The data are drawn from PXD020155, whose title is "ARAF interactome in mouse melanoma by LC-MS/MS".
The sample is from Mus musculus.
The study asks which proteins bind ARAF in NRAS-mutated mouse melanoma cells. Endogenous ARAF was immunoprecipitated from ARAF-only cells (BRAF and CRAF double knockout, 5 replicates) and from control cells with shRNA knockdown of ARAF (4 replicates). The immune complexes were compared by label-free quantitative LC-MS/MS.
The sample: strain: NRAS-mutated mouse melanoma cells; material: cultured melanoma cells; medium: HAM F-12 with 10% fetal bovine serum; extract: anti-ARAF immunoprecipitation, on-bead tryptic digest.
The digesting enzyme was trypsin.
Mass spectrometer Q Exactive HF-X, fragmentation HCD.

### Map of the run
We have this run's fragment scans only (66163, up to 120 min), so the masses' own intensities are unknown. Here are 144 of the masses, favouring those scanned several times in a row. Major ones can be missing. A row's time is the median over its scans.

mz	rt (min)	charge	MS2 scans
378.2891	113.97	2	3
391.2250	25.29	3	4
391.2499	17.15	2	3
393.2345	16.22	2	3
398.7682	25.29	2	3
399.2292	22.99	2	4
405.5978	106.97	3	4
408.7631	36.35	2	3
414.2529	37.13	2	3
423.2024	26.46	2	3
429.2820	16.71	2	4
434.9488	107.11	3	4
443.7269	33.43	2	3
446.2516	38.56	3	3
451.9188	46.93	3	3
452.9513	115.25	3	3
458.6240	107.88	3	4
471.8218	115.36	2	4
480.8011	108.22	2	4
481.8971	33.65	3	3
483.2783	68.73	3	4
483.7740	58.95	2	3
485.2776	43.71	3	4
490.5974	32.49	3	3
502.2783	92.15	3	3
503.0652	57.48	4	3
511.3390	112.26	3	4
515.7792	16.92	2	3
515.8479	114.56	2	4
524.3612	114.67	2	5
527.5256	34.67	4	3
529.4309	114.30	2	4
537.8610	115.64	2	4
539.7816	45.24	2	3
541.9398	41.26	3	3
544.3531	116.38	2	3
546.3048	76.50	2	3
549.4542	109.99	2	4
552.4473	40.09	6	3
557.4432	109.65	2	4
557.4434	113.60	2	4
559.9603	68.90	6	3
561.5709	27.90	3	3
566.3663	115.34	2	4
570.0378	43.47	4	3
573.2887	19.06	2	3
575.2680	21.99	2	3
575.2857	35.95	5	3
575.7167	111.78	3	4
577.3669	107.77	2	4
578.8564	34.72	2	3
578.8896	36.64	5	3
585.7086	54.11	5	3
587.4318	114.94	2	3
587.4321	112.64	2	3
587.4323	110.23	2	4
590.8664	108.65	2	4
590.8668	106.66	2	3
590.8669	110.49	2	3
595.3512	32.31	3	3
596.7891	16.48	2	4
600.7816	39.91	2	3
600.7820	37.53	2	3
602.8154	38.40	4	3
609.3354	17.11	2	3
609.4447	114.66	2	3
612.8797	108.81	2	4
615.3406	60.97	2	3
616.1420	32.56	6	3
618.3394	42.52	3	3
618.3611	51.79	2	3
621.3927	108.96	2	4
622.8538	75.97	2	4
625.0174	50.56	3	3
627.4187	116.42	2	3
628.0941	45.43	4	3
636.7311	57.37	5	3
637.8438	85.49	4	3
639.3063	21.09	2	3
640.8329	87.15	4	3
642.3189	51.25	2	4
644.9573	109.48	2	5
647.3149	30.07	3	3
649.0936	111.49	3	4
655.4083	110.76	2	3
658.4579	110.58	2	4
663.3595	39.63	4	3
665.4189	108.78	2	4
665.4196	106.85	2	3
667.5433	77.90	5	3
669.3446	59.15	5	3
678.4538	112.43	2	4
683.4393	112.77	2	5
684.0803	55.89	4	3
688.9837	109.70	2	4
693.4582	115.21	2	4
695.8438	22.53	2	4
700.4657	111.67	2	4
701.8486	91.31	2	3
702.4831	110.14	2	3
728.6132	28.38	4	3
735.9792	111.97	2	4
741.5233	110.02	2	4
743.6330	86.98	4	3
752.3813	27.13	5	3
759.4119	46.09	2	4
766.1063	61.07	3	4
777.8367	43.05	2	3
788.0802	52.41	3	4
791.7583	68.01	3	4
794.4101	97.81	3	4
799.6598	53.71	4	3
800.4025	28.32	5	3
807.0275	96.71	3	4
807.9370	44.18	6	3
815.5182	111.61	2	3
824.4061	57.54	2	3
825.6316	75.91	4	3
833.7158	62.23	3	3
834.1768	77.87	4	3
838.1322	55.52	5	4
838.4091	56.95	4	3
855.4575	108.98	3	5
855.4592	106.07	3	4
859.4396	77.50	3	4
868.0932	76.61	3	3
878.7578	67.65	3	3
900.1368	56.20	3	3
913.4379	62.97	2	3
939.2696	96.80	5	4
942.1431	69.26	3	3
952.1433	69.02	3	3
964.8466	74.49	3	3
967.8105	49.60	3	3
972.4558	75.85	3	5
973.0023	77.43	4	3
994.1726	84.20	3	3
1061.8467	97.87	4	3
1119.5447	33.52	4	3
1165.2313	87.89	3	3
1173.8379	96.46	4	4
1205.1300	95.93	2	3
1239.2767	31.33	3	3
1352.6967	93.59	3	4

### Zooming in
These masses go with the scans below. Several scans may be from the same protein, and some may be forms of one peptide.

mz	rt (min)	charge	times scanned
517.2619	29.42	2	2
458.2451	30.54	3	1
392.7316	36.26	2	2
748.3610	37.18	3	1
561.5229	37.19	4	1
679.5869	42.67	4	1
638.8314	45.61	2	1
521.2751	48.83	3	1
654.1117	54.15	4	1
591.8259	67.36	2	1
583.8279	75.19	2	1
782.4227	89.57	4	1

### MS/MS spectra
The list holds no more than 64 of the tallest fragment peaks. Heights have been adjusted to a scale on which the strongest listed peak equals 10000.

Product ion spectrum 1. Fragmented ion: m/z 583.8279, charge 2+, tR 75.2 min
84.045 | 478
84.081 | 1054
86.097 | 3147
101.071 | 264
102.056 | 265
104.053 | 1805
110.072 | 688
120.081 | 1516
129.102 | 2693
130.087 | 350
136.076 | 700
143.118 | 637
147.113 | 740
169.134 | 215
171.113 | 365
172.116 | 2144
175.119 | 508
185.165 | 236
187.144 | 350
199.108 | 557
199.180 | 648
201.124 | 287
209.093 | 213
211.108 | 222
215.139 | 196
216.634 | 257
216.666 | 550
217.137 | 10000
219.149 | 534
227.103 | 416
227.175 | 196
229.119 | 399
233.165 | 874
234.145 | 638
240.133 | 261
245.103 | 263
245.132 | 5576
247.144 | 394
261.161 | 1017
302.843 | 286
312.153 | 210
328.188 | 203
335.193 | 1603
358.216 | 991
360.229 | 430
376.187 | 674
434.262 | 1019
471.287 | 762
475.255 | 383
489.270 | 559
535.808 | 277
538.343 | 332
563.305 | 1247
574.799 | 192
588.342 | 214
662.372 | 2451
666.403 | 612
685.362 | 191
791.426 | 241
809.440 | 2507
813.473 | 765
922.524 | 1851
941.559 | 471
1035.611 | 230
Interpretation: MLLFVEVTSK - high, 99%
Protein: La-related protein 4 (Larp4, Q8BWW4)
Matched peaks:
84.045 | 478 imm(E-H2O)
84.081 | 1054 imm(K-NH3)
86.097 | 3147 imm(L/I)
101.071 | 264 ?
102.056 | 265 imm(E)
104.053 | 1805 imm(M)
110.072 | 688 ?
120.081 | 1516 imm(F)
129.102 | 2693 y(1)-H2O+
130.087 | 350 y(1)-NH3+
136.076 | 700 ?
143.118 | 637 ?
147.113 | 740 y(1)+
169.134 | 215 ?
171.113 | 365 ?
172.116 | 2144 ?
175.119 | 508 ?
185.165 | 236 ?
187.144 | 350 ?
199.108 | 557 ?
199.180 | 648 int(LL-CO)
201.124 | 287 int(VT)
209.093 | 213 ?
211.108 | 222 int(VE-H2O)
215.139 | 196 ?
216.634 | 257 ?
216.666 | 550 ?
217.137 | 10000 a(2)+
219.149 | 534 int(FV-CO)
227.103 | 416 ?
227.175 | 196 int(LL)
229.119 | 399 int(VE)
233.165 | 874 int(LF-CO)
234.145 | 638 y(2)+
240.133 | 261 ?
245.103 | 263 ?
245.132 | 5576 b(2)+
247.144 | 394 int(FV)
261.161 | 1017 int(LF)
302.843 | 286 ?
312.153 | 210 ?
328.188 | 203 int(VEV)
335.193 | 1603 y(3)+
358.216 | 991 b(3)+
360.229 | 430 int(LFV)
376.187 | 674 int(FVE)
434.262 | 1019 y(4)+
471.287 | 762 ?
475.255 | 383 int(FVEV)
489.270 | 559 int(LFVE)
535.808 | 277 ?
538.343 | 332 ?
563.305 | 1247 y(5)+
574.799 | 192 ?
588.342 | 214 ?
662.372 | 2451 y(6)+
666.403 | 612 ?
685.362 | 191 ?
791.426 | 241 y(7)-H2O+
809.440 | 2507 y(7)+
813.473 | 765 ?
922.524 | 1851 y(8)+
941.559 | 471 ?
1035.611 | 230 y(9)+

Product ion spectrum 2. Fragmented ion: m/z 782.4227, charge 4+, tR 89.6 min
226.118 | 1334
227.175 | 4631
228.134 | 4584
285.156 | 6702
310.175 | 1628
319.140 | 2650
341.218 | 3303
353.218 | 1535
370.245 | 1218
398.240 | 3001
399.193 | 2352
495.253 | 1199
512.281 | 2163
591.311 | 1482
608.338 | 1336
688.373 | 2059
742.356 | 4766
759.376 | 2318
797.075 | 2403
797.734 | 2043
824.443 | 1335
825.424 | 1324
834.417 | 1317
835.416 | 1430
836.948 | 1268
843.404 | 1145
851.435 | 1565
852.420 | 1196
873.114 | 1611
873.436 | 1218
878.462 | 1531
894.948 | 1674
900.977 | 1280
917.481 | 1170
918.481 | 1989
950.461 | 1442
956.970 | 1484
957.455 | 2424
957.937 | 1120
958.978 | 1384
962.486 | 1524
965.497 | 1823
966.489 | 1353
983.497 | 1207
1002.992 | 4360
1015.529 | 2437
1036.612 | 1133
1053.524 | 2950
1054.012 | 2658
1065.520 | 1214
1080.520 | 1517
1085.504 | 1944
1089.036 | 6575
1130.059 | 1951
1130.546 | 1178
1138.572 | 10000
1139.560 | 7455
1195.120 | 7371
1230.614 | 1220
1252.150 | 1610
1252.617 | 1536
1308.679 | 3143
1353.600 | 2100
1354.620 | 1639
Interpretation: LLNGINIIVATPGRLLDHMQNTPGFMYK - high, 99%
Protein: ATP-dependent RNA helicase DDX18 (Ddx18, Q8K363)
Matched peaks:
226.118 | 1334 ?
227.175 | 4631 b(2)+
228.134 | 4584 int(LN)
285.156 | 6702 int(LNG)
310.175 | 1628 y(2)+
319.140 | 2650 ?
341.218 | 3303 b(3)+
353.218 | 1535 ?
370.245 | 1218 a(4)+
398.240 | 3001 b(4)+
399.193 | 2352 ?
495.253 | 1199 ?
512.281 | 2163 ?
591.311 | 1482 ?
608.338 | 1336 b(6)-NH3+
688.373 | 2059 ?
742.356 | 4766 y(6)+
759.376 | 2318 y(20)+++
797.075 | 2403 y(21)+++
797.734 | 2043 ?
824.443 | 1335 ?
825.424 | 1324 ?
834.417 | 1317 ?
835.416 | 1430 ?
836.948 | 1268 ?
843.404 | 1145 y(7)+
851.435 | 1565 ?
852.420 | 1196 ?
873.114 | 1611 ?
873.436 | 1218 ?
878.462 | 1531 ?
894.948 | 1674 ?
900.977 | 1280 ?
917.481 | 1170 ?
918.481 | 1989 ?
950.461 | 1442 ?
956.970 | 1484 ?
957.455 | 2424 y(8)+
957.937 | 1120 ?
958.978 | 1384 ?
962.486 | 1524 ?
965.497 | 1823 ?
966.489 | 1353 ?
983.497 | 1207 ?
1002.992 | 4360 y(17)++
1015.529 | 2437 ?
1036.612 | 1133 ?
1053.524 | 2950 y(18)++
1054.012 | 2658 ?
1065.520 | 1214 ?
1080.520 | 1517 y(19)-NH3++
1085.504 | 1944 y(9)+
1089.036 | 6575 y(19)++
1130.059 | 1951 y(20)-NH3++
1130.546 | 1178 ?
1138.572 | 10000 y(20)++
1139.560 | 7455 ?
1195.120 | 7371 y(21)++
1230.614 | 1220 ?
1252.150 | 1610 ?
1252.617 | 1536 ?
1308.679 | 3143 y(23)++
1353.600 | 2100 y(11)+
1354.620 | 1639 ?

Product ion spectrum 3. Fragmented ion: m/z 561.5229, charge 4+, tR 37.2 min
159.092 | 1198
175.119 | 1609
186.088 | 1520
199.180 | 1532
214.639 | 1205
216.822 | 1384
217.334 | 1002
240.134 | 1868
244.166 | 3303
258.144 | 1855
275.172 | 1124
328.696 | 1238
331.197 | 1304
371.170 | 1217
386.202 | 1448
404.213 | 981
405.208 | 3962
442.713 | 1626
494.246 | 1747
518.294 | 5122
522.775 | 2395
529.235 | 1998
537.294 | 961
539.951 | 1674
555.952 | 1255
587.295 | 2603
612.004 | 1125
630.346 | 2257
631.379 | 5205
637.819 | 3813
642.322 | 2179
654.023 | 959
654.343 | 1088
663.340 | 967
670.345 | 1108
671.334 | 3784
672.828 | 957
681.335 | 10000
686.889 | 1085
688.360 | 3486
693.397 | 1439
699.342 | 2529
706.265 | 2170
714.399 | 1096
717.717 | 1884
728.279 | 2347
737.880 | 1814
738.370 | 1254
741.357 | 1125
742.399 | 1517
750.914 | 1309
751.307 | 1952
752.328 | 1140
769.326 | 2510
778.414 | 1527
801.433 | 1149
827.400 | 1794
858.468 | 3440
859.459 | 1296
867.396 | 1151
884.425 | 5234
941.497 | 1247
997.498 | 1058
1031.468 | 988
Interpretation: SPSHSSWLSTEGGRDSIQSPK - fairly high, 90%
Protein: Rab11 family-interacting protein 5 (Rab11fip5, Q8R361)
Matched peaks:
159.092 | 1198 imm(W)
175.119 | 1609 ?
186.088 | 1520 ?
199.180 | 1532 ?
214.639 | 1205 ?
216.822 | 1384 ?
217.334 | 1002 ?
240.134 | 1868 ?
244.166 | 3303 y(2)+
258.144 | 1855 ?
275.172 | 1124 ?
328.696 | 1238 ?
331.197 | 1304 y(3)+
371.170 | 1217 ?
386.202 | 1448 ?
404.213 | 981 ?
405.208 | 3962 ?
442.713 | 1626 ?
494.246 | 1747 ?
518.294 | 5122 ?
522.775 | 2395 y(10)++
529.235 | 1998 ?
537.294 | 961 ?
539.951 | 1674 ?
555.952 | 1255 ?
587.295 | 2603 y(11)++
612.004 | 1125 ?
630.346 | 2257 ?
631.379 | 5205 ?
637.819 | 3813 y(12)++
642.322 | 2179 ?
654.023 | 959 ?
654.343 | 1088 ?
663.340 | 967 ?
670.345 | 1108 ?
671.334 | 3784 ?
672.828 | 957 y(13)-NH3++
681.335 | 10000 y(13)++
686.889 | 1085 ?
688.360 | 3486 ?
693.397 | 1439 ?
699.342 | 2529 ?
706.265 | 2170 ?
714.399 | 1096 ?
717.717 | 1884 ?
728.279 | 2347 ?
737.880 | 1814 y(14)++
738.370 | 1254 ?
741.357 | 1125 ?
742.399 | 1517 ?
750.914 | 1309 ?
751.307 | 1952 ?
752.328 | 1140 ?
769.326 | 2510 b(7)+
778.414 | 1527 ?
801.433 | 1149 ?
827.400 | 1794 ?
858.468 | 3440 ?
859.459 | 1296 ?
867.396 | 1151 ?
884.425 | 5234 ?
941.497 | 1247 ?
997.498 | 1058 ?
1031.468 | 988 ?

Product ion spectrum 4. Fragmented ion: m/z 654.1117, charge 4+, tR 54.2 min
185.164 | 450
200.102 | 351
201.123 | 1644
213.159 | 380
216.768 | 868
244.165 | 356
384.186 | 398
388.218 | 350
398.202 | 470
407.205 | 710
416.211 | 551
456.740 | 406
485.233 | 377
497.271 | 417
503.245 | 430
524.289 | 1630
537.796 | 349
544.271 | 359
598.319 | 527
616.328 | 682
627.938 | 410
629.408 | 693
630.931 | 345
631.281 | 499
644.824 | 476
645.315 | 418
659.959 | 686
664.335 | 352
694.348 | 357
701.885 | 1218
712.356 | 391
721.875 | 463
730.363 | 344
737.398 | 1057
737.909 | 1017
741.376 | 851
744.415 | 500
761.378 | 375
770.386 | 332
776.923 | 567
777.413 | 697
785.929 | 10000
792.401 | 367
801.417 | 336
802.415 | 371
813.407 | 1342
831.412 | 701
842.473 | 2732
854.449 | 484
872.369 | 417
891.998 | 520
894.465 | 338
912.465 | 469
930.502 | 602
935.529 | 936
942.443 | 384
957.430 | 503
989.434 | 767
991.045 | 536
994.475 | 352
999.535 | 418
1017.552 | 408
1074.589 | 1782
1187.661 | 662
Interpretation: TVTSGGIQSVLPASQLGSSVDTKRPK - high, 99%
Protein: Rab11 family-interacting protein 5 (Rab11fip5, Q8R361)
Matched peaks:
185.164 | 450 int(VL-CO)
200.102 | 351 ?
201.123 | 1644 b(2)+
213.159 | 380 int(VL)
216.768 | 868 ?
244.165 | 356 y(2)+
384.186 | 398 int(PASQ)
388.218 | 350 ?
398.202 | 470 ?
407.205 | 710 ?
416.211 | 551 ?
456.740 | 406 ?
485.233 | 377 b(6)-H2O+
497.271 | 417 int(PASQL)
503.245 | 430 b(6)+
524.289 | 1630 y(15)+++
537.796 | 349 y(10)++
544.271 | 359 ?
598.319 | 527 b(7)-H2O+
616.328 | 682 b(7)+
627.938 | 410 ?
629.408 | 693 y(5)+
630.931 | 345 ?
631.281 | 499 ?
644.824 | 476 ?
645.315 | 418 ?
659.959 | 686 ?
664.335 | 352 ?
694.348 | 357 ?
701.885 | 1218 y(13)++
712.356 | 391 ?
721.875 | 463 ?
730.363 | 344 ?
737.398 | 1057 y(14)++
737.909 | 1017 ?
741.376 | 851 ?
744.415 | 500 ?
761.378 | 375 ?
770.386 | 332 ?
776.923 | 567 y(15)-H2O++
777.413 | 697 y(15)-NH3++
785.929 | 10000 y(15)++
792.401 | 367 ?
801.417 | 336 ?
802.415 | 371 ?
813.407 | 1342 b(9)-H2O+
831.412 | 701 b(9)+
842.473 | 2732 y(16)++
854.449 | 484 ?
872.369 | 417 ?
891.998 | 520 y(17)++
894.465 | 338 ?
912.465 | 469 b(10)-H2O+
930.502 | 602 b(10)+
935.529 | 936 y(18)++
942.443 | 384 ?
957.430 | 503 ?
989.434 | 767 ?
991.045 | 536 y(19)-NH3++
994.475 | 352 ?
999.535 | 418 y(19)++
1017.552 | 408 y(9)+
1074.589 | 1782 y(10)+
1187.661 | 662 y(11)+

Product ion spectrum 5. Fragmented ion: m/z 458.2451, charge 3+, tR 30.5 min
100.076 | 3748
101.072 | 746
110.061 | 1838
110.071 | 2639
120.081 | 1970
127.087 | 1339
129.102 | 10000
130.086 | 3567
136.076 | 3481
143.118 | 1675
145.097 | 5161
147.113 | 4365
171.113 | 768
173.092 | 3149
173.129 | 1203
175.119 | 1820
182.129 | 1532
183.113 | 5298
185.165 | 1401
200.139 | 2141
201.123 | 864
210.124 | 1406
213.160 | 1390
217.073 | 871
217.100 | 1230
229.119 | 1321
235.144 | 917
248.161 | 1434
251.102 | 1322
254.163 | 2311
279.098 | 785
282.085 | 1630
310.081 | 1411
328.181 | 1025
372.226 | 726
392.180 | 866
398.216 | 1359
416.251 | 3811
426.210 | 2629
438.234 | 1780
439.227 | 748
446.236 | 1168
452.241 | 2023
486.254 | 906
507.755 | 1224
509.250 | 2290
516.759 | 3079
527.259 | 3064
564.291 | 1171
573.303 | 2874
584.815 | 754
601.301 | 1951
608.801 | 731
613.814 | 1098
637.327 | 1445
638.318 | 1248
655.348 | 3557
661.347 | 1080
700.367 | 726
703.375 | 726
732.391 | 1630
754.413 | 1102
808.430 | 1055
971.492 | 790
Interpretation: QVLDYVKEGGHK - high, 99%
Protein: FERM, ARHGEF and pleckstrin domain-containing protein 1 (Farp1, F8VPU2)
Matched peaks:
100.076 | 3748 ?
101.072 | 746 a(1)+
110.061 | 1838 ?
110.071 | 2639 imm(H)
120.081 | 1970 ?
127.087 | 1339 ?
129.102 | 10000 y(1)-H2O+
130.086 | 3567 y(1)-NH3+
136.076 | 3481 imm(Y)
143.118 | 1675 ?
145.097 | 5161 ?
147.113 | 4365 y(1)+
171.113 | 768 ?
173.092 | 3149 ?
173.129 | 1203 ?
175.119 | 1820 ?
182.129 | 1532 ?
183.113 | 5298 ?
185.165 | 1401 ?
200.139 | 2141 a(2)+
201.123 | 864 ?
210.124 | 1406 b(2)-H2O+
213.160 | 1390 ?
217.073 | 871 ?
217.100 | 1230 ?
229.119 | 1321 ?
235.144 | 917 ?
248.161 | 1434 ?
251.102 | 1322 ?
254.163 | 2311 ?
279.098 | 785 ?
282.085 | 1630 ?
310.081 | 1411 ?
328.181 | 1025 y(6)++
372.226 | 726 ?
392.180 | 866 int(LDY)
398.216 | 1359 y(4)+
416.251 | 3811 ?
426.210 | 2629 ?
438.234 | 1780 b(4)-H2O+
439.227 | 748 b(4)-NH3+
446.236 | 1168 ?
452.241 | 2023 precursor-H2O+++
486.254 | 906 ?
507.755 | 1224 y(9)-H2O++
509.250 | 2290 y(5)-H2O+
516.759 | 3079 y(9)++
527.259 | 3064 y(5)+
564.291 | 1171 y(10)-H2O++
573.303 | 2874 y(10)++
584.815 | 754 ?
601.301 | 1951 b(5)-H2O+
608.801 | 731 ?
613.814 | 1098 b(11)++
637.327 | 1445 ?
638.318 | 1248 y(6)-NH3+
655.348 | 3557 y(6)+
661.347 | 1080 ?
700.367 | 726 b(6)-H2O+
703.375 | 726 ?
732.391 | 1630 ?
754.413 | 1102 y(7)+
808.430 | 1055 ?
971.492 | 790 ?

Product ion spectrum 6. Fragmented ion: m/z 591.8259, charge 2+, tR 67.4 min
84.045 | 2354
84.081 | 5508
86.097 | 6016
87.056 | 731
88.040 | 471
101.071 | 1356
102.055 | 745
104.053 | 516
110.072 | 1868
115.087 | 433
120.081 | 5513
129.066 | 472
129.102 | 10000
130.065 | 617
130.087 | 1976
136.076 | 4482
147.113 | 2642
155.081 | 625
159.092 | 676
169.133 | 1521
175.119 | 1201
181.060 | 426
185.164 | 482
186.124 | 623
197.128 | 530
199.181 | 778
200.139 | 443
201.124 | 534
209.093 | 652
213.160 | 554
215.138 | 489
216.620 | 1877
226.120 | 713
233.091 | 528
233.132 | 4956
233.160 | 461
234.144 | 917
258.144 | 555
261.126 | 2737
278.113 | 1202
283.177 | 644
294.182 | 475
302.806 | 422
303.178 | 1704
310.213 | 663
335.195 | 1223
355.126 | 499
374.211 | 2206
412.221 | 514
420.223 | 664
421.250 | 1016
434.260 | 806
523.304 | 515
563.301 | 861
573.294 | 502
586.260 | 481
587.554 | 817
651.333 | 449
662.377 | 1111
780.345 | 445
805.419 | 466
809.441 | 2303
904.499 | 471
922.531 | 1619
Relative to scan 1, this peptide measures about 16.00 Da heavier. Recurring here: that scan's y(1)+, y(2)+, y(3)+, y(4)+, y(5)+, y(6)+, y(7)+ and y(8)+. Moved by the same mass: that scan's b(2)+ to 261.126, b(3)+ to 374.211.
Interpretation: M[Oxidation]LLFVEVTSK - high, 99%
Protein: La-related protein 4 (Larp4, Q8BWW4)
Matched peaks:
84.045 | 2354 imm(E-H2O)
84.081 | 5508 imm(K-NH3)
86.097 | 6016 imm(L/I)
87.056 | 731 ?
88.040 | 471 ?
101.071 | 1356 ?
102.055 | 745 imm(E)
104.053 | 516 imm(M)
110.072 | 1868 ?
115.087 | 433 ?
120.081 | 5513 imm(F)
129.066 | 472 ?
129.102 | 10000 y(1)-H2O+
130.065 | 617 ?
130.087 | 1976 y(1)-NH3+
136.076 | 4482 ?
147.113 | 2642 y(1)+
155.081 | 625 ?
159.092 | 676 ?
169.133 | 1521 ?
175.119 | 1201 ?
181.060 | 426 ?
185.164 | 482 ?
186.124 | 623 ?
197.128 | 530 b(2)-CH4SO+
199.181 | 778 ?
200.139 | 443 ?
201.124 | 534 ?
209.093 | 652 ?
213.160 | 554 ?
215.138 | 489 ?
216.620 | 1877 ?
226.120 | 713 ?
233.091 | 528 ?
233.132 | 4956 a(2)+
233.160 | 461 ?
234.144 | 917 y(2)+
258.144 | 555 ?
261.126 | 2737 b(2)+
278.113 | 1202 ?
283.177 | 644 ?
294.182 | 475 ?
302.806 | 422 ?
303.178 | 1704 ?
310.213 | 663 b(3)-CH4SO+
335.195 | 1223 y(3)+
355.126 | 499 ?
374.211 | 2206 b(3)+
412.221 | 514 ?
420.223 | 664 ?
421.250 | 1016 ?
434.260 | 806 y(4)+
523.304 | 515 ?
563.301 | 861 y(5)+
573.294 | 502 ?
586.260 | 481 ?
587.554 | 817 ?
651.333 | 449 ?
662.377 | 1111 y(6)+
780.345 | 445 ?
805.419 | 466 ?
809.441 | 2303 y(7)+
904.499 | 471 y(8)-H2O+
922.531 | 1619 y(8)+

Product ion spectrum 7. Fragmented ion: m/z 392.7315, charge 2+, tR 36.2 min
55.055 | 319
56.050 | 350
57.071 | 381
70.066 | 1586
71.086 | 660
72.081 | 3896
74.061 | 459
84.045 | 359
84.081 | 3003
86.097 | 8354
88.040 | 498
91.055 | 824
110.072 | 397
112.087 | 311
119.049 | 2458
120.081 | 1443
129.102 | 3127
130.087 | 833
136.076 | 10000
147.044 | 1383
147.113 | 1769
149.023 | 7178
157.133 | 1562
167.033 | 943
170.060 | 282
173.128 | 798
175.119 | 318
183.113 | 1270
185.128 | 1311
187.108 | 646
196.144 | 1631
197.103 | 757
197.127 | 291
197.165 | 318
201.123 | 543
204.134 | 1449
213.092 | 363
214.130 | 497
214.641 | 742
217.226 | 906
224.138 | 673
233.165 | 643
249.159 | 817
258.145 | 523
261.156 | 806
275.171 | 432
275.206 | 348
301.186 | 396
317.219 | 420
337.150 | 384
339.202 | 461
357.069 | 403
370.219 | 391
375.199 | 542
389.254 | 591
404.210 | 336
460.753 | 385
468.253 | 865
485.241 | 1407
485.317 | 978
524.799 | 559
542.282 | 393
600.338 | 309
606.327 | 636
Interpretation: LADPLQK - fairly high, 90%
Protein: Dynein regulatory complex subunit 4 (Gas8, Q60779)
Matched peaks:
55.055 | 319 ?
56.050 | 350 ?
57.071 | 381 ?
70.066 | 1586 imm(P)
71.086 | 660 ?
72.081 | 3896 ?
74.061 | 459 ?
84.045 | 359 imm(Q-NH3)
84.081 | 3003 imm(K-NH3)
86.097 | 8354 imm(L/I)
88.040 | 498 imm(D)
91.055 | 824 ?
110.072 | 397 ?
112.087 | 311 ?
119.049 | 2458 ?
120.081 | 1443 ?
129.102 | 3127 y(1)-H2O+
130.087 | 833 y(1)-NH3+
136.076 | 10000 ?
147.044 | 1383 ?
147.113 | 1769 y(1)+
149.023 | 7178 ?
157.133 | 1562 a(2)+
167.033 | 943 ?
170.060 | 282 ?
173.128 | 798 ?
175.119 | 318 ?
183.113 | 1270 ?
185.128 | 1311 b(2)+
187.108 | 646 ?
196.144 | 1631 ?
197.103 | 757 ?
197.127 | 291 ?
197.165 | 318 ?
201.123 | 543 ?
204.134 | 1449 ?
213.092 | 363 ?
214.130 | 497 ?
214.641 | 742 ?
217.226 | 906 ?
224.138 | 673 ?
233.165 | 643 ?
249.159 | 817 ?
258.145 | 523 y(2)-NH3+
261.156 | 806 ?
275.171 | 432 y(2)+
275.206 | 348 ?
301.186 | 396 ?
317.219 | 420 ?
337.150 | 384 ?
339.202 | 461 int(PLQ)
357.069 | 403 ?
370.219 | 391 ?
375.199 | 542 ?
389.254 | 591 ?
404.210 | 336 ?
460.753 | 385 ?
468.253 | 865 ?
485.241 | 1407 ?
485.317 | 978 ?
524.799 | 559 ?
542.282 | 393 ?
600.338 | 309 y(5)+
606.327 | 636 ?

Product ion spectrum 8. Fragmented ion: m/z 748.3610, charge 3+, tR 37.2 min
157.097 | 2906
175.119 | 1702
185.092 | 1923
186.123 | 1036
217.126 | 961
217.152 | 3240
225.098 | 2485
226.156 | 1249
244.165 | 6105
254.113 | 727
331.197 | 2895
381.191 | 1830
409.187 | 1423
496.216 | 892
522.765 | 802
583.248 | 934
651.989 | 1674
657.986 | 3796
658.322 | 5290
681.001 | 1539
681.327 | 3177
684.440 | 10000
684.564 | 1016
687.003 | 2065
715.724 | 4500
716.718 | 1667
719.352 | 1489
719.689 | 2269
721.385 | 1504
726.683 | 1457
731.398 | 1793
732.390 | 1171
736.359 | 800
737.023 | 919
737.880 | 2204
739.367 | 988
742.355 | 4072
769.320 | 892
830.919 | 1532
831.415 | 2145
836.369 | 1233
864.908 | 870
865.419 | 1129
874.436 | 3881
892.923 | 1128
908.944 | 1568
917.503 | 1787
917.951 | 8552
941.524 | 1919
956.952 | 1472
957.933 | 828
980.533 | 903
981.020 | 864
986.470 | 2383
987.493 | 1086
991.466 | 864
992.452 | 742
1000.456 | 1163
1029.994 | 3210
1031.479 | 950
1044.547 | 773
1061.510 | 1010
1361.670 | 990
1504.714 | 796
The same neutral mass as scan 3, at another charge and at about the same time. Shared peaks include scan 3's b(7)+, y(2)+, y(3)+, y(10)++, y(13)++ and y(14)++.
Interpretation: SPSHSSWLSTEGGRDSIQSPK - high, 99%
Protein: Rab11 family-interacting protein 5 (Rab11fip5, Q8R361)
Matched peaks:
157.097 | 2906 a(2)+
175.119 | 1702 ?
185.092 | 1923 b(2)+
186.123 | 1036 ?
217.126 | 961 ?
217.152 | 3240 ?
225.098 | 2485 int(SH)
226.156 | 1249 y(2)-H2O+
244.165 | 6105 y(2)+
254.113 | 727 b(3)-H2O+
331.197 | 2895 y(3)+
381.191 | 1830 a(4)+
409.187 | 1423 b(4)+
496.216 | 892 b(5)+
522.765 | 802 y(10)++
583.248 | 934 b(6)+
651.989 | 1674 ?
657.986 | 3796 y(18)+++
658.322 | 5290 y(18)+++ iso1
681.001 | 1539 ?
681.327 | 3177 y(13)++
684.440 | 10000 ?
684.564 | 1016 ?
687.003 | 2065 y(19)+++
715.724 | 4500 ?
716.718 | 1667 ?
719.352 | 1489 y(20)+++
719.689 | 2269 y(20)+++ iso1
721.385 | 1504 ?
726.683 | 1457 ?
731.398 | 1793 ?
732.390 | 1171 ?
736.359 | 800 ?
737.023 | 919 ?
737.880 | 2204 y(14)++
739.367 | 988 ?
742.355 | 4072 precursor-H2O+++
769.320 | 892 b(7)+
830.919 | 1532 y(15)++
831.415 | 2145 y(15)++ iso1
836.369 | 1233 b(16)++
864.908 | 870 ?
865.419 | 1129 y(16)-H2O++
874.436 | 3881 y(16)++
892.923 | 1128 b(17)++
908.944 | 1568 y(17)-H2O++
917.503 | 1787 ?
917.951 | 8552 y(17)++
941.524 | 1919 ?
956.952 | 1472 b(18)++
957.933 | 828 ?
980.533 | 903 ?
981.020 | 864 ?
986.470 | 2383 y(18)++
987.493 | 1086 ?
991.466 | 864 b(19)-H2O++
992.452 | 742 ?
1000.456 | 1163 b(19)++
1029.994 | 3210 y(19)++
1031.479 | 950 ?
1044.547 | 773 y(10)+
1061.510 | 1010 ?
1361.670 | 990 y(13)+
1504.714 | 796 ?

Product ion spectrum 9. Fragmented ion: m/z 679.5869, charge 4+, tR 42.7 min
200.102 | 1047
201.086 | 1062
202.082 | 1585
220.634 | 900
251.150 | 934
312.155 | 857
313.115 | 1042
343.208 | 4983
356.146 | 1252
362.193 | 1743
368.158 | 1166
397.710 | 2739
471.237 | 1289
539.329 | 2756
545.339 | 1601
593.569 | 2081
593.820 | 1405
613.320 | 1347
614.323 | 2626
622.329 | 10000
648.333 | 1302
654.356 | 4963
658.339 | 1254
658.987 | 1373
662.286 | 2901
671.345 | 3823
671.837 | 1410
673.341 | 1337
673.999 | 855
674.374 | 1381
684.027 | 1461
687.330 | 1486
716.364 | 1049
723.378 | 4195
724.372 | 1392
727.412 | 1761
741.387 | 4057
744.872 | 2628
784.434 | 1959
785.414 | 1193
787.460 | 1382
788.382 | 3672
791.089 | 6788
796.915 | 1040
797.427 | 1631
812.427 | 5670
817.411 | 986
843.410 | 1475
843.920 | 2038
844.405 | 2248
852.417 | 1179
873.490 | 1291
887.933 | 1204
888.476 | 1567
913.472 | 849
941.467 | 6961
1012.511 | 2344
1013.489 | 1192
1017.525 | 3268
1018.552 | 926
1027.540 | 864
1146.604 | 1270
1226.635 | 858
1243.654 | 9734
Interpretation: RSVPVDSAEAQSGGMPEETLENGKVK - high, 99%
Protein: ATP-dependent RNA helicase DDX18 (Ddx18, Q8K363)
Matched peaks:
200.102 | 1047 int(AQ)
201.086 | 1062 int(AE)
202.082 | 1585 int(SGG)
220.634 | 900 b(4)++
251.150 | 934 ?
312.155 | 857 int(PVD)
313.115 | 1042 ?
343.208 | 4983 b(3)+
356.146 | 1252 int(PEE)
362.193 | 1743 b(7)-H2O++
368.158 | 1166 ?
397.710 | 2739 b(8)-H2O++
471.237 | 1289 b(9)++
539.329 | 2756 b(5)+
545.339 | 1601 y(5)+
593.569 | 2081 ?
593.820 | 1405 ?
613.320 | 1347 y(11)-H2O++
614.323 | 2626 ?
622.329 | 10000 y(11)++
648.333 | 1302 ?
654.356 | 4963 b(6)+
658.339 | 1254 ?
658.987 | 1373 y(19)+++
662.286 | 2901 ?
671.345 | 3823 ?
671.837 | 1410 ?
673.341 | 1337 ?
673.999 | 855 ?
674.374 | 1381 y(6)+
684.027 | 1461 ?
687.330 | 1486 ?
716.364 | 1049 y(13)++
723.378 | 4195 b(7)-H2O+
724.372 | 1392 ?
727.412 | 1761 ?
741.387 | 4057 b(7)+
744.872 | 2628 y(14)++
784.434 | 1959 a(8)+
785.414 | 1193 ?
787.460 | 1382 y(7)+
788.382 | 3672 y(15)++
791.089 | 6788 ?
796.915 | 1040 ?
797.427 | 1631 ?
812.427 | 5670 b(8)+
817.411 | 986 ?
843.410 | 1475 y(16)-H2O++
843.920 | 2038 ?
844.405 | 2248 ?
852.417 | 1179 y(16)++
873.490 | 1291 ?
887.933 | 1204 y(17)++
888.476 | 1567 ?
913.472 | 849 a(9)+
941.467 | 6961 b(9)+
1012.511 | 2344 b(10)+
1013.489 | 1192 ?
1017.525 | 3268 ?
1018.552 | 926 ?
1027.540 | 864 ?
1146.604 | 1270 y(10)+
1226.635 | 858 y(11)-NH3+
1243.654 | 9734 y(11)+

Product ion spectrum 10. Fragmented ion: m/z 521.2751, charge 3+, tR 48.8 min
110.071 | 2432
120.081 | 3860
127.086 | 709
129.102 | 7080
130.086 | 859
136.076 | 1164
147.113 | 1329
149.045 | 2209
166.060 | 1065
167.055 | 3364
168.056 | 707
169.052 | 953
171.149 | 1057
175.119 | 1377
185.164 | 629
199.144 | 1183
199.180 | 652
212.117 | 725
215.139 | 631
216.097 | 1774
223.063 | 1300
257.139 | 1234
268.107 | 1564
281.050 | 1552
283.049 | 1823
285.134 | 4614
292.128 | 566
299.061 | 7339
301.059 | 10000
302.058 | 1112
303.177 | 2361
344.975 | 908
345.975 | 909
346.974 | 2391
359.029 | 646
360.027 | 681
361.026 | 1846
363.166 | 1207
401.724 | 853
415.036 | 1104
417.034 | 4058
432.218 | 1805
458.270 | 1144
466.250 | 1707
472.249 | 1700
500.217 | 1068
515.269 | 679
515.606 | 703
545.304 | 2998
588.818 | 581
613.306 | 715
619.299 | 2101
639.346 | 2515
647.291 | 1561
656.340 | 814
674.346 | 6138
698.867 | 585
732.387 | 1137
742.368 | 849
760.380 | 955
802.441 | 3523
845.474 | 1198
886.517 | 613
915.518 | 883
Interpretation: FHTNFLKEIEQR - high, 99%
Protein: FERM, ARHGEF and pleckstrin domain-containing protein 1 (Farp1, F8VPU2)
Matched peaks:
110.071 | 2432 imm(H)
120.081 | 3860 imm(F)
127.086 | 709 ?
129.102 | 7080 ?
130.086 | 859 ?
136.076 | 1164 ?
147.113 | 1329 ?
149.045 | 2209 ?
166.060 | 1065 ?
167.055 | 3364 ?
168.056 | 707 ?
169.052 | 953 ?
171.149 | 1057 ?
175.119 | 1377 y(1)+
185.164 | 629 ?
199.144 | 1183 ?
199.180 | 652 ?
212.117 | 725 ?
215.139 | 631 ?
216.097 | 1774 ?
223.063 | 1300 ?
257.139 | 1234 a(2)+
268.107 | 1564 ?
281.050 | 1552 ?
283.049 | 1823 ?
285.134 | 4614 b(2)+
292.128 | 566 ?
299.061 | 7339 ?
301.059 | 10000 ?
302.058 | 1112 ?
303.177 | 2361 y(2)+
344.975 | 908 ?
345.975 | 909 ?
346.974 | 2391 ?
359.029 | 646 ?
360.027 | 681 ?
361.026 | 1846 ?
363.166 | 1207 int(TNF)
401.724 | 853 y(6)++
415.036 | 1104 ?
417.034 | 4058 ?
432.218 | 1805 y(3)+
458.270 | 1144 y(7)++
466.250 | 1707 ?
472.249 | 1700 y(11)+++
500.217 | 1068 b(4)+
515.269 | 679 precursor-H2O+++
515.606 | 703 precursor-NH3+++
545.304 | 2998 y(4)+
588.818 | 581 y(9)++
613.306 | 715 ?
619.299 | 2101 a(5)+
639.346 | 2515 y(10)++
647.291 | 1561 b(5)+
656.340 | 814 y(5)-H2O+
674.346 | 6138 y(5)+
698.867 | 585 y(11)-H2O++
732.387 | 1137 a(6)+
742.368 | 849 b(6)-H2O+
760.380 | 955 b(6)+
802.441 | 3523 y(6)+
845.474 | 1198 ?
886.517 | 613 ?
915.518 | 883 y(7)+

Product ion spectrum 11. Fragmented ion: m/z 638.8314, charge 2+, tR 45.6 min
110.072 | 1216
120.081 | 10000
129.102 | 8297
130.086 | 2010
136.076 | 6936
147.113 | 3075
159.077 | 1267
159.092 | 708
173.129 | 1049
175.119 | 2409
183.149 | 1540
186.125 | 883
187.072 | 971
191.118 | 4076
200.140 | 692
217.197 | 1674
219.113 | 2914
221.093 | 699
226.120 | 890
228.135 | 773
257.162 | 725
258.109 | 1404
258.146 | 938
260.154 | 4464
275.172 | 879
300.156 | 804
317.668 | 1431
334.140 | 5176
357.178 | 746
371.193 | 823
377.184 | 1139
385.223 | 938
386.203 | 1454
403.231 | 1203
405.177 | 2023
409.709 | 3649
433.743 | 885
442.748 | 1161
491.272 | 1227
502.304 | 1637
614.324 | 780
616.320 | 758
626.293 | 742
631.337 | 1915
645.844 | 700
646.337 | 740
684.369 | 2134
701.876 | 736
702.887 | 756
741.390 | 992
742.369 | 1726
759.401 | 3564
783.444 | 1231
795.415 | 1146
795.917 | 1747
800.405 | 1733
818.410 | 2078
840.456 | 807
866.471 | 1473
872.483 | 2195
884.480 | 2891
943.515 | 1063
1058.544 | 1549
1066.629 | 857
Interpretation: FADAIQEVQQK - high, 99%
Protein: Dynein regulatory complex subunit 4 (Gas8, Q60779)
Matched peaks:
110.072 | 1216 ?
120.081 | 10000 imm(F)
129.102 | 8297 y(1)-H2O+
130.086 | 2010 y(1)-NH3+
136.076 | 6936 ?
147.113 | 3075 y(1)+
159.077 | 1267 int(AD-CO)
159.092 | 708 ?
173.129 | 1049 ?
175.119 | 2409 ?
183.149 | 1540 ?
186.125 | 883 ?
187.072 | 971 int(AD)
191.118 | 4076 a(2)+
200.140 | 692 int(VQ-CO)
217.197 | 1674 ?
219.113 | 2914 b(2)+
221.093 | 699 ?
226.120 | 890 ?
228.135 | 773 int(VQ)
257.162 | 725 y(2)-H2O+
258.109 | 1404 int(QE)
258.146 | 938 y(2)-NH3+
260.154 | 4464 ?
275.172 | 879 y(2)+
300.156 | 804 int(DAI)
317.668 | 1431 ?
334.140 | 5176 b(3)+
357.178 | 746 int(QEV)
371.193 | 823 y(6)-H2O++
377.184 | 1139 a(4)+
385.223 | 938 y(3)-H2O+
386.203 | 1454 y(3)-NH3+
403.231 | 1203 y(3)+
405.177 | 2023 b(4)+
409.709 | 3649 ?
433.743 | 885 ?
442.748 | 1161 ?
491.272 | 1227 ?
502.304 | 1637 y(4)+
614.324 | 780 ?
616.320 | 758 ?
626.293 | 742 ?
631.337 | 1915 y(5)+
645.844 | 700 ?
646.337 | 740 ?
684.369 | 2134 ?
701.876 | 736 ?
702.887 | 756 ?
741.390 | 992 y(6)-H2O+
742.369 | 1726 y(6)-NH3+
759.401 | 3564 y(6)+
783.444 | 1231 ?
795.415 | 1146 ?
795.917 | 1747 ?
800.405 | 1733 ?
818.410 | 2078 ?
840.456 | 807 ?
866.471 | 1473 ?
872.483 | 2195 y(7)+
884.480 | 2891 ?
943.515 | 1063 y(8)+
1058.544 | 1549 y(9)+
1066.629 | 857 ?

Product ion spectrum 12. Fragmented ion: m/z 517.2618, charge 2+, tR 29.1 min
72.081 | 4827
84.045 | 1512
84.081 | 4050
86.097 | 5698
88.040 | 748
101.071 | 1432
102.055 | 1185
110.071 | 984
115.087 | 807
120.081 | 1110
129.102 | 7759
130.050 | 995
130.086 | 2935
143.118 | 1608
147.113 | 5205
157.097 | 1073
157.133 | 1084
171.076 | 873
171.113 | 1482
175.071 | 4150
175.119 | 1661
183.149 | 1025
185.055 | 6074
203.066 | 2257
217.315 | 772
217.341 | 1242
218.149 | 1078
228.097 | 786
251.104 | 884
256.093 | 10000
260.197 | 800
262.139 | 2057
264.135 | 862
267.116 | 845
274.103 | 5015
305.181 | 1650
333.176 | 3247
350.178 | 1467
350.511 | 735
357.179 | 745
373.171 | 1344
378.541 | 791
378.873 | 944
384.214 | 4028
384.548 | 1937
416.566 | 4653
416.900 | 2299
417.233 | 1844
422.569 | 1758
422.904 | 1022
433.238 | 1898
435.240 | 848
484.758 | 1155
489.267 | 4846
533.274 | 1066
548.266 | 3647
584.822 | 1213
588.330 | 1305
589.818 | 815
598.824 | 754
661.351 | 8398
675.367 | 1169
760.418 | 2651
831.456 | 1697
Interpretation: DSAVLDQSAK - high, 99%
Protein: Rab11 family-interacting protein 5 (Rab11fip5, Q8R361)
Matched peaks:
72.081 | 4827 imm(V)
84.045 | 1512 imm(Q-NH3)
84.081 | 4050 imm(K-NH3)
86.097 | 5698 imm(L/I)
88.040 | 748 a(1)+
101.071 | 1432 imm(Q)
102.055 | 1185 ?
110.071 | 984 ?
115.087 | 807 ?
120.081 | 1110 ?
129.102 | 7759 y(1)-H2O+
130.050 | 995 ?
130.086 | 2935 y(1)-NH3+
143.118 | 1608 int(AV-CO)
147.113 | 5205 y(1)+
157.097 | 1073 ?
157.133 | 1084 ?
171.076 | 873 ?
171.113 | 1482 int(AV)
175.071 | 4150 a(2)+
175.119 | 1661 ?
183.149 | 1025 ?
185.055 | 6074 b(2)-H2O+
203.066 | 2257 b(2)+
217.315 | 772 ?
217.341 | 1242 ?
218.149 | 1078 y(2)+
228.097 | 786 ?
251.104 | 884 ?
256.093 | 10000 b(3)-H2O+
260.197 | 800 ?
262.139 | 2057 ?
264.135 | 862 ?
267.116 | 845 ?
274.103 | 5015 b(3)+
305.181 | 1650 y(3)+
333.176 | 3247 ?
350.178 | 1467 ?
350.511 | 735 ?
357.179 | 745 int(LDQ)
373.171 | 1344 b(4)+
378.541 | 791 ?
378.873 | 944 ?
384.214 | 4028 ?
384.548 | 1937 ?
416.566 | 4653 ?
416.900 | 2299 ?
417.233 | 1844 ?
422.569 | 1758 ?
422.904 | 1022 ?
433.238 | 1898 y(4)+
435.240 | 848 ?
484.758 | 1155 ?
489.267 | 4846 ?
533.274 | 1066 ?
548.266 | 3647 y(5)+
584.822 | 1213 ?
588.330 | 1305 ?
589.818 | 815 ?
598.824 | 754 ?
661.351 | 8398 y(6)+
675.367 | 1169 ?
760.418 | 2651 y(7)+
831.456 | 1697 y(8)+

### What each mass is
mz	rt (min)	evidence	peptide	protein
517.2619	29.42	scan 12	DSAVLDQSAK	Rab11fip5
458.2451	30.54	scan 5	QVLDYVKEGGHK	Farp1
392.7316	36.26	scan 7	LADPLQK	Gas8
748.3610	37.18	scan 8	SPSHSSWLSTEGGRDSIQSPK	Rab11fip5
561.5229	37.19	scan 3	SPSHSSWLSTEGGRDSIQSPK	Rab11fip5
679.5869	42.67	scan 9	RSVPVDSAEAQSGGMPEETLENGKVK	Ddx18
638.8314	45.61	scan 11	FADAIQEVQQK	Gas8
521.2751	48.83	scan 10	FHTNFLKEIEQR	Farp1
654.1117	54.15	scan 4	TVTSGGIQSVLPASQLGSSVDTKRPK	Rab11fip5
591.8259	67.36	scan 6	M[Oxidation]LLFVEVTSK	Larp4
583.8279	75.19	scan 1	MLLFVEVTSK	Larp4
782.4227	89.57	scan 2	LLNGINIIVATPGRLLDHMQNTPGFMYK	Ddx18

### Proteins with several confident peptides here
- Scans 2 and 9: 2 peptides of ATP-dependent RNA helicase DDX18 (Ddx18, Q8K363). These scans cover residues 59-84 and 288-315 of its 660 residues.
- Scans 3, 4, 8 and 12: 3 peptides of Rab11 family-interacting protein 5 (Rab11fip5, Q8R361). These scans cover residues 278-298 and 553-588 of its 645 residues.
- Scans 5 and 10: 2 peptides of FERM, ARHGEF and pleckstrin domain-containing protein 1 (Farp1, F8VPU2). These scans cover residues 346-357 and 596-607 of its 1048 residues.
- Scans 7 and 11: 2 peptides of Dynein regulatory complex subunit 4 (Gas8, Q60779). These scans cover residues 279-285 and 349-359 of its 478 residues.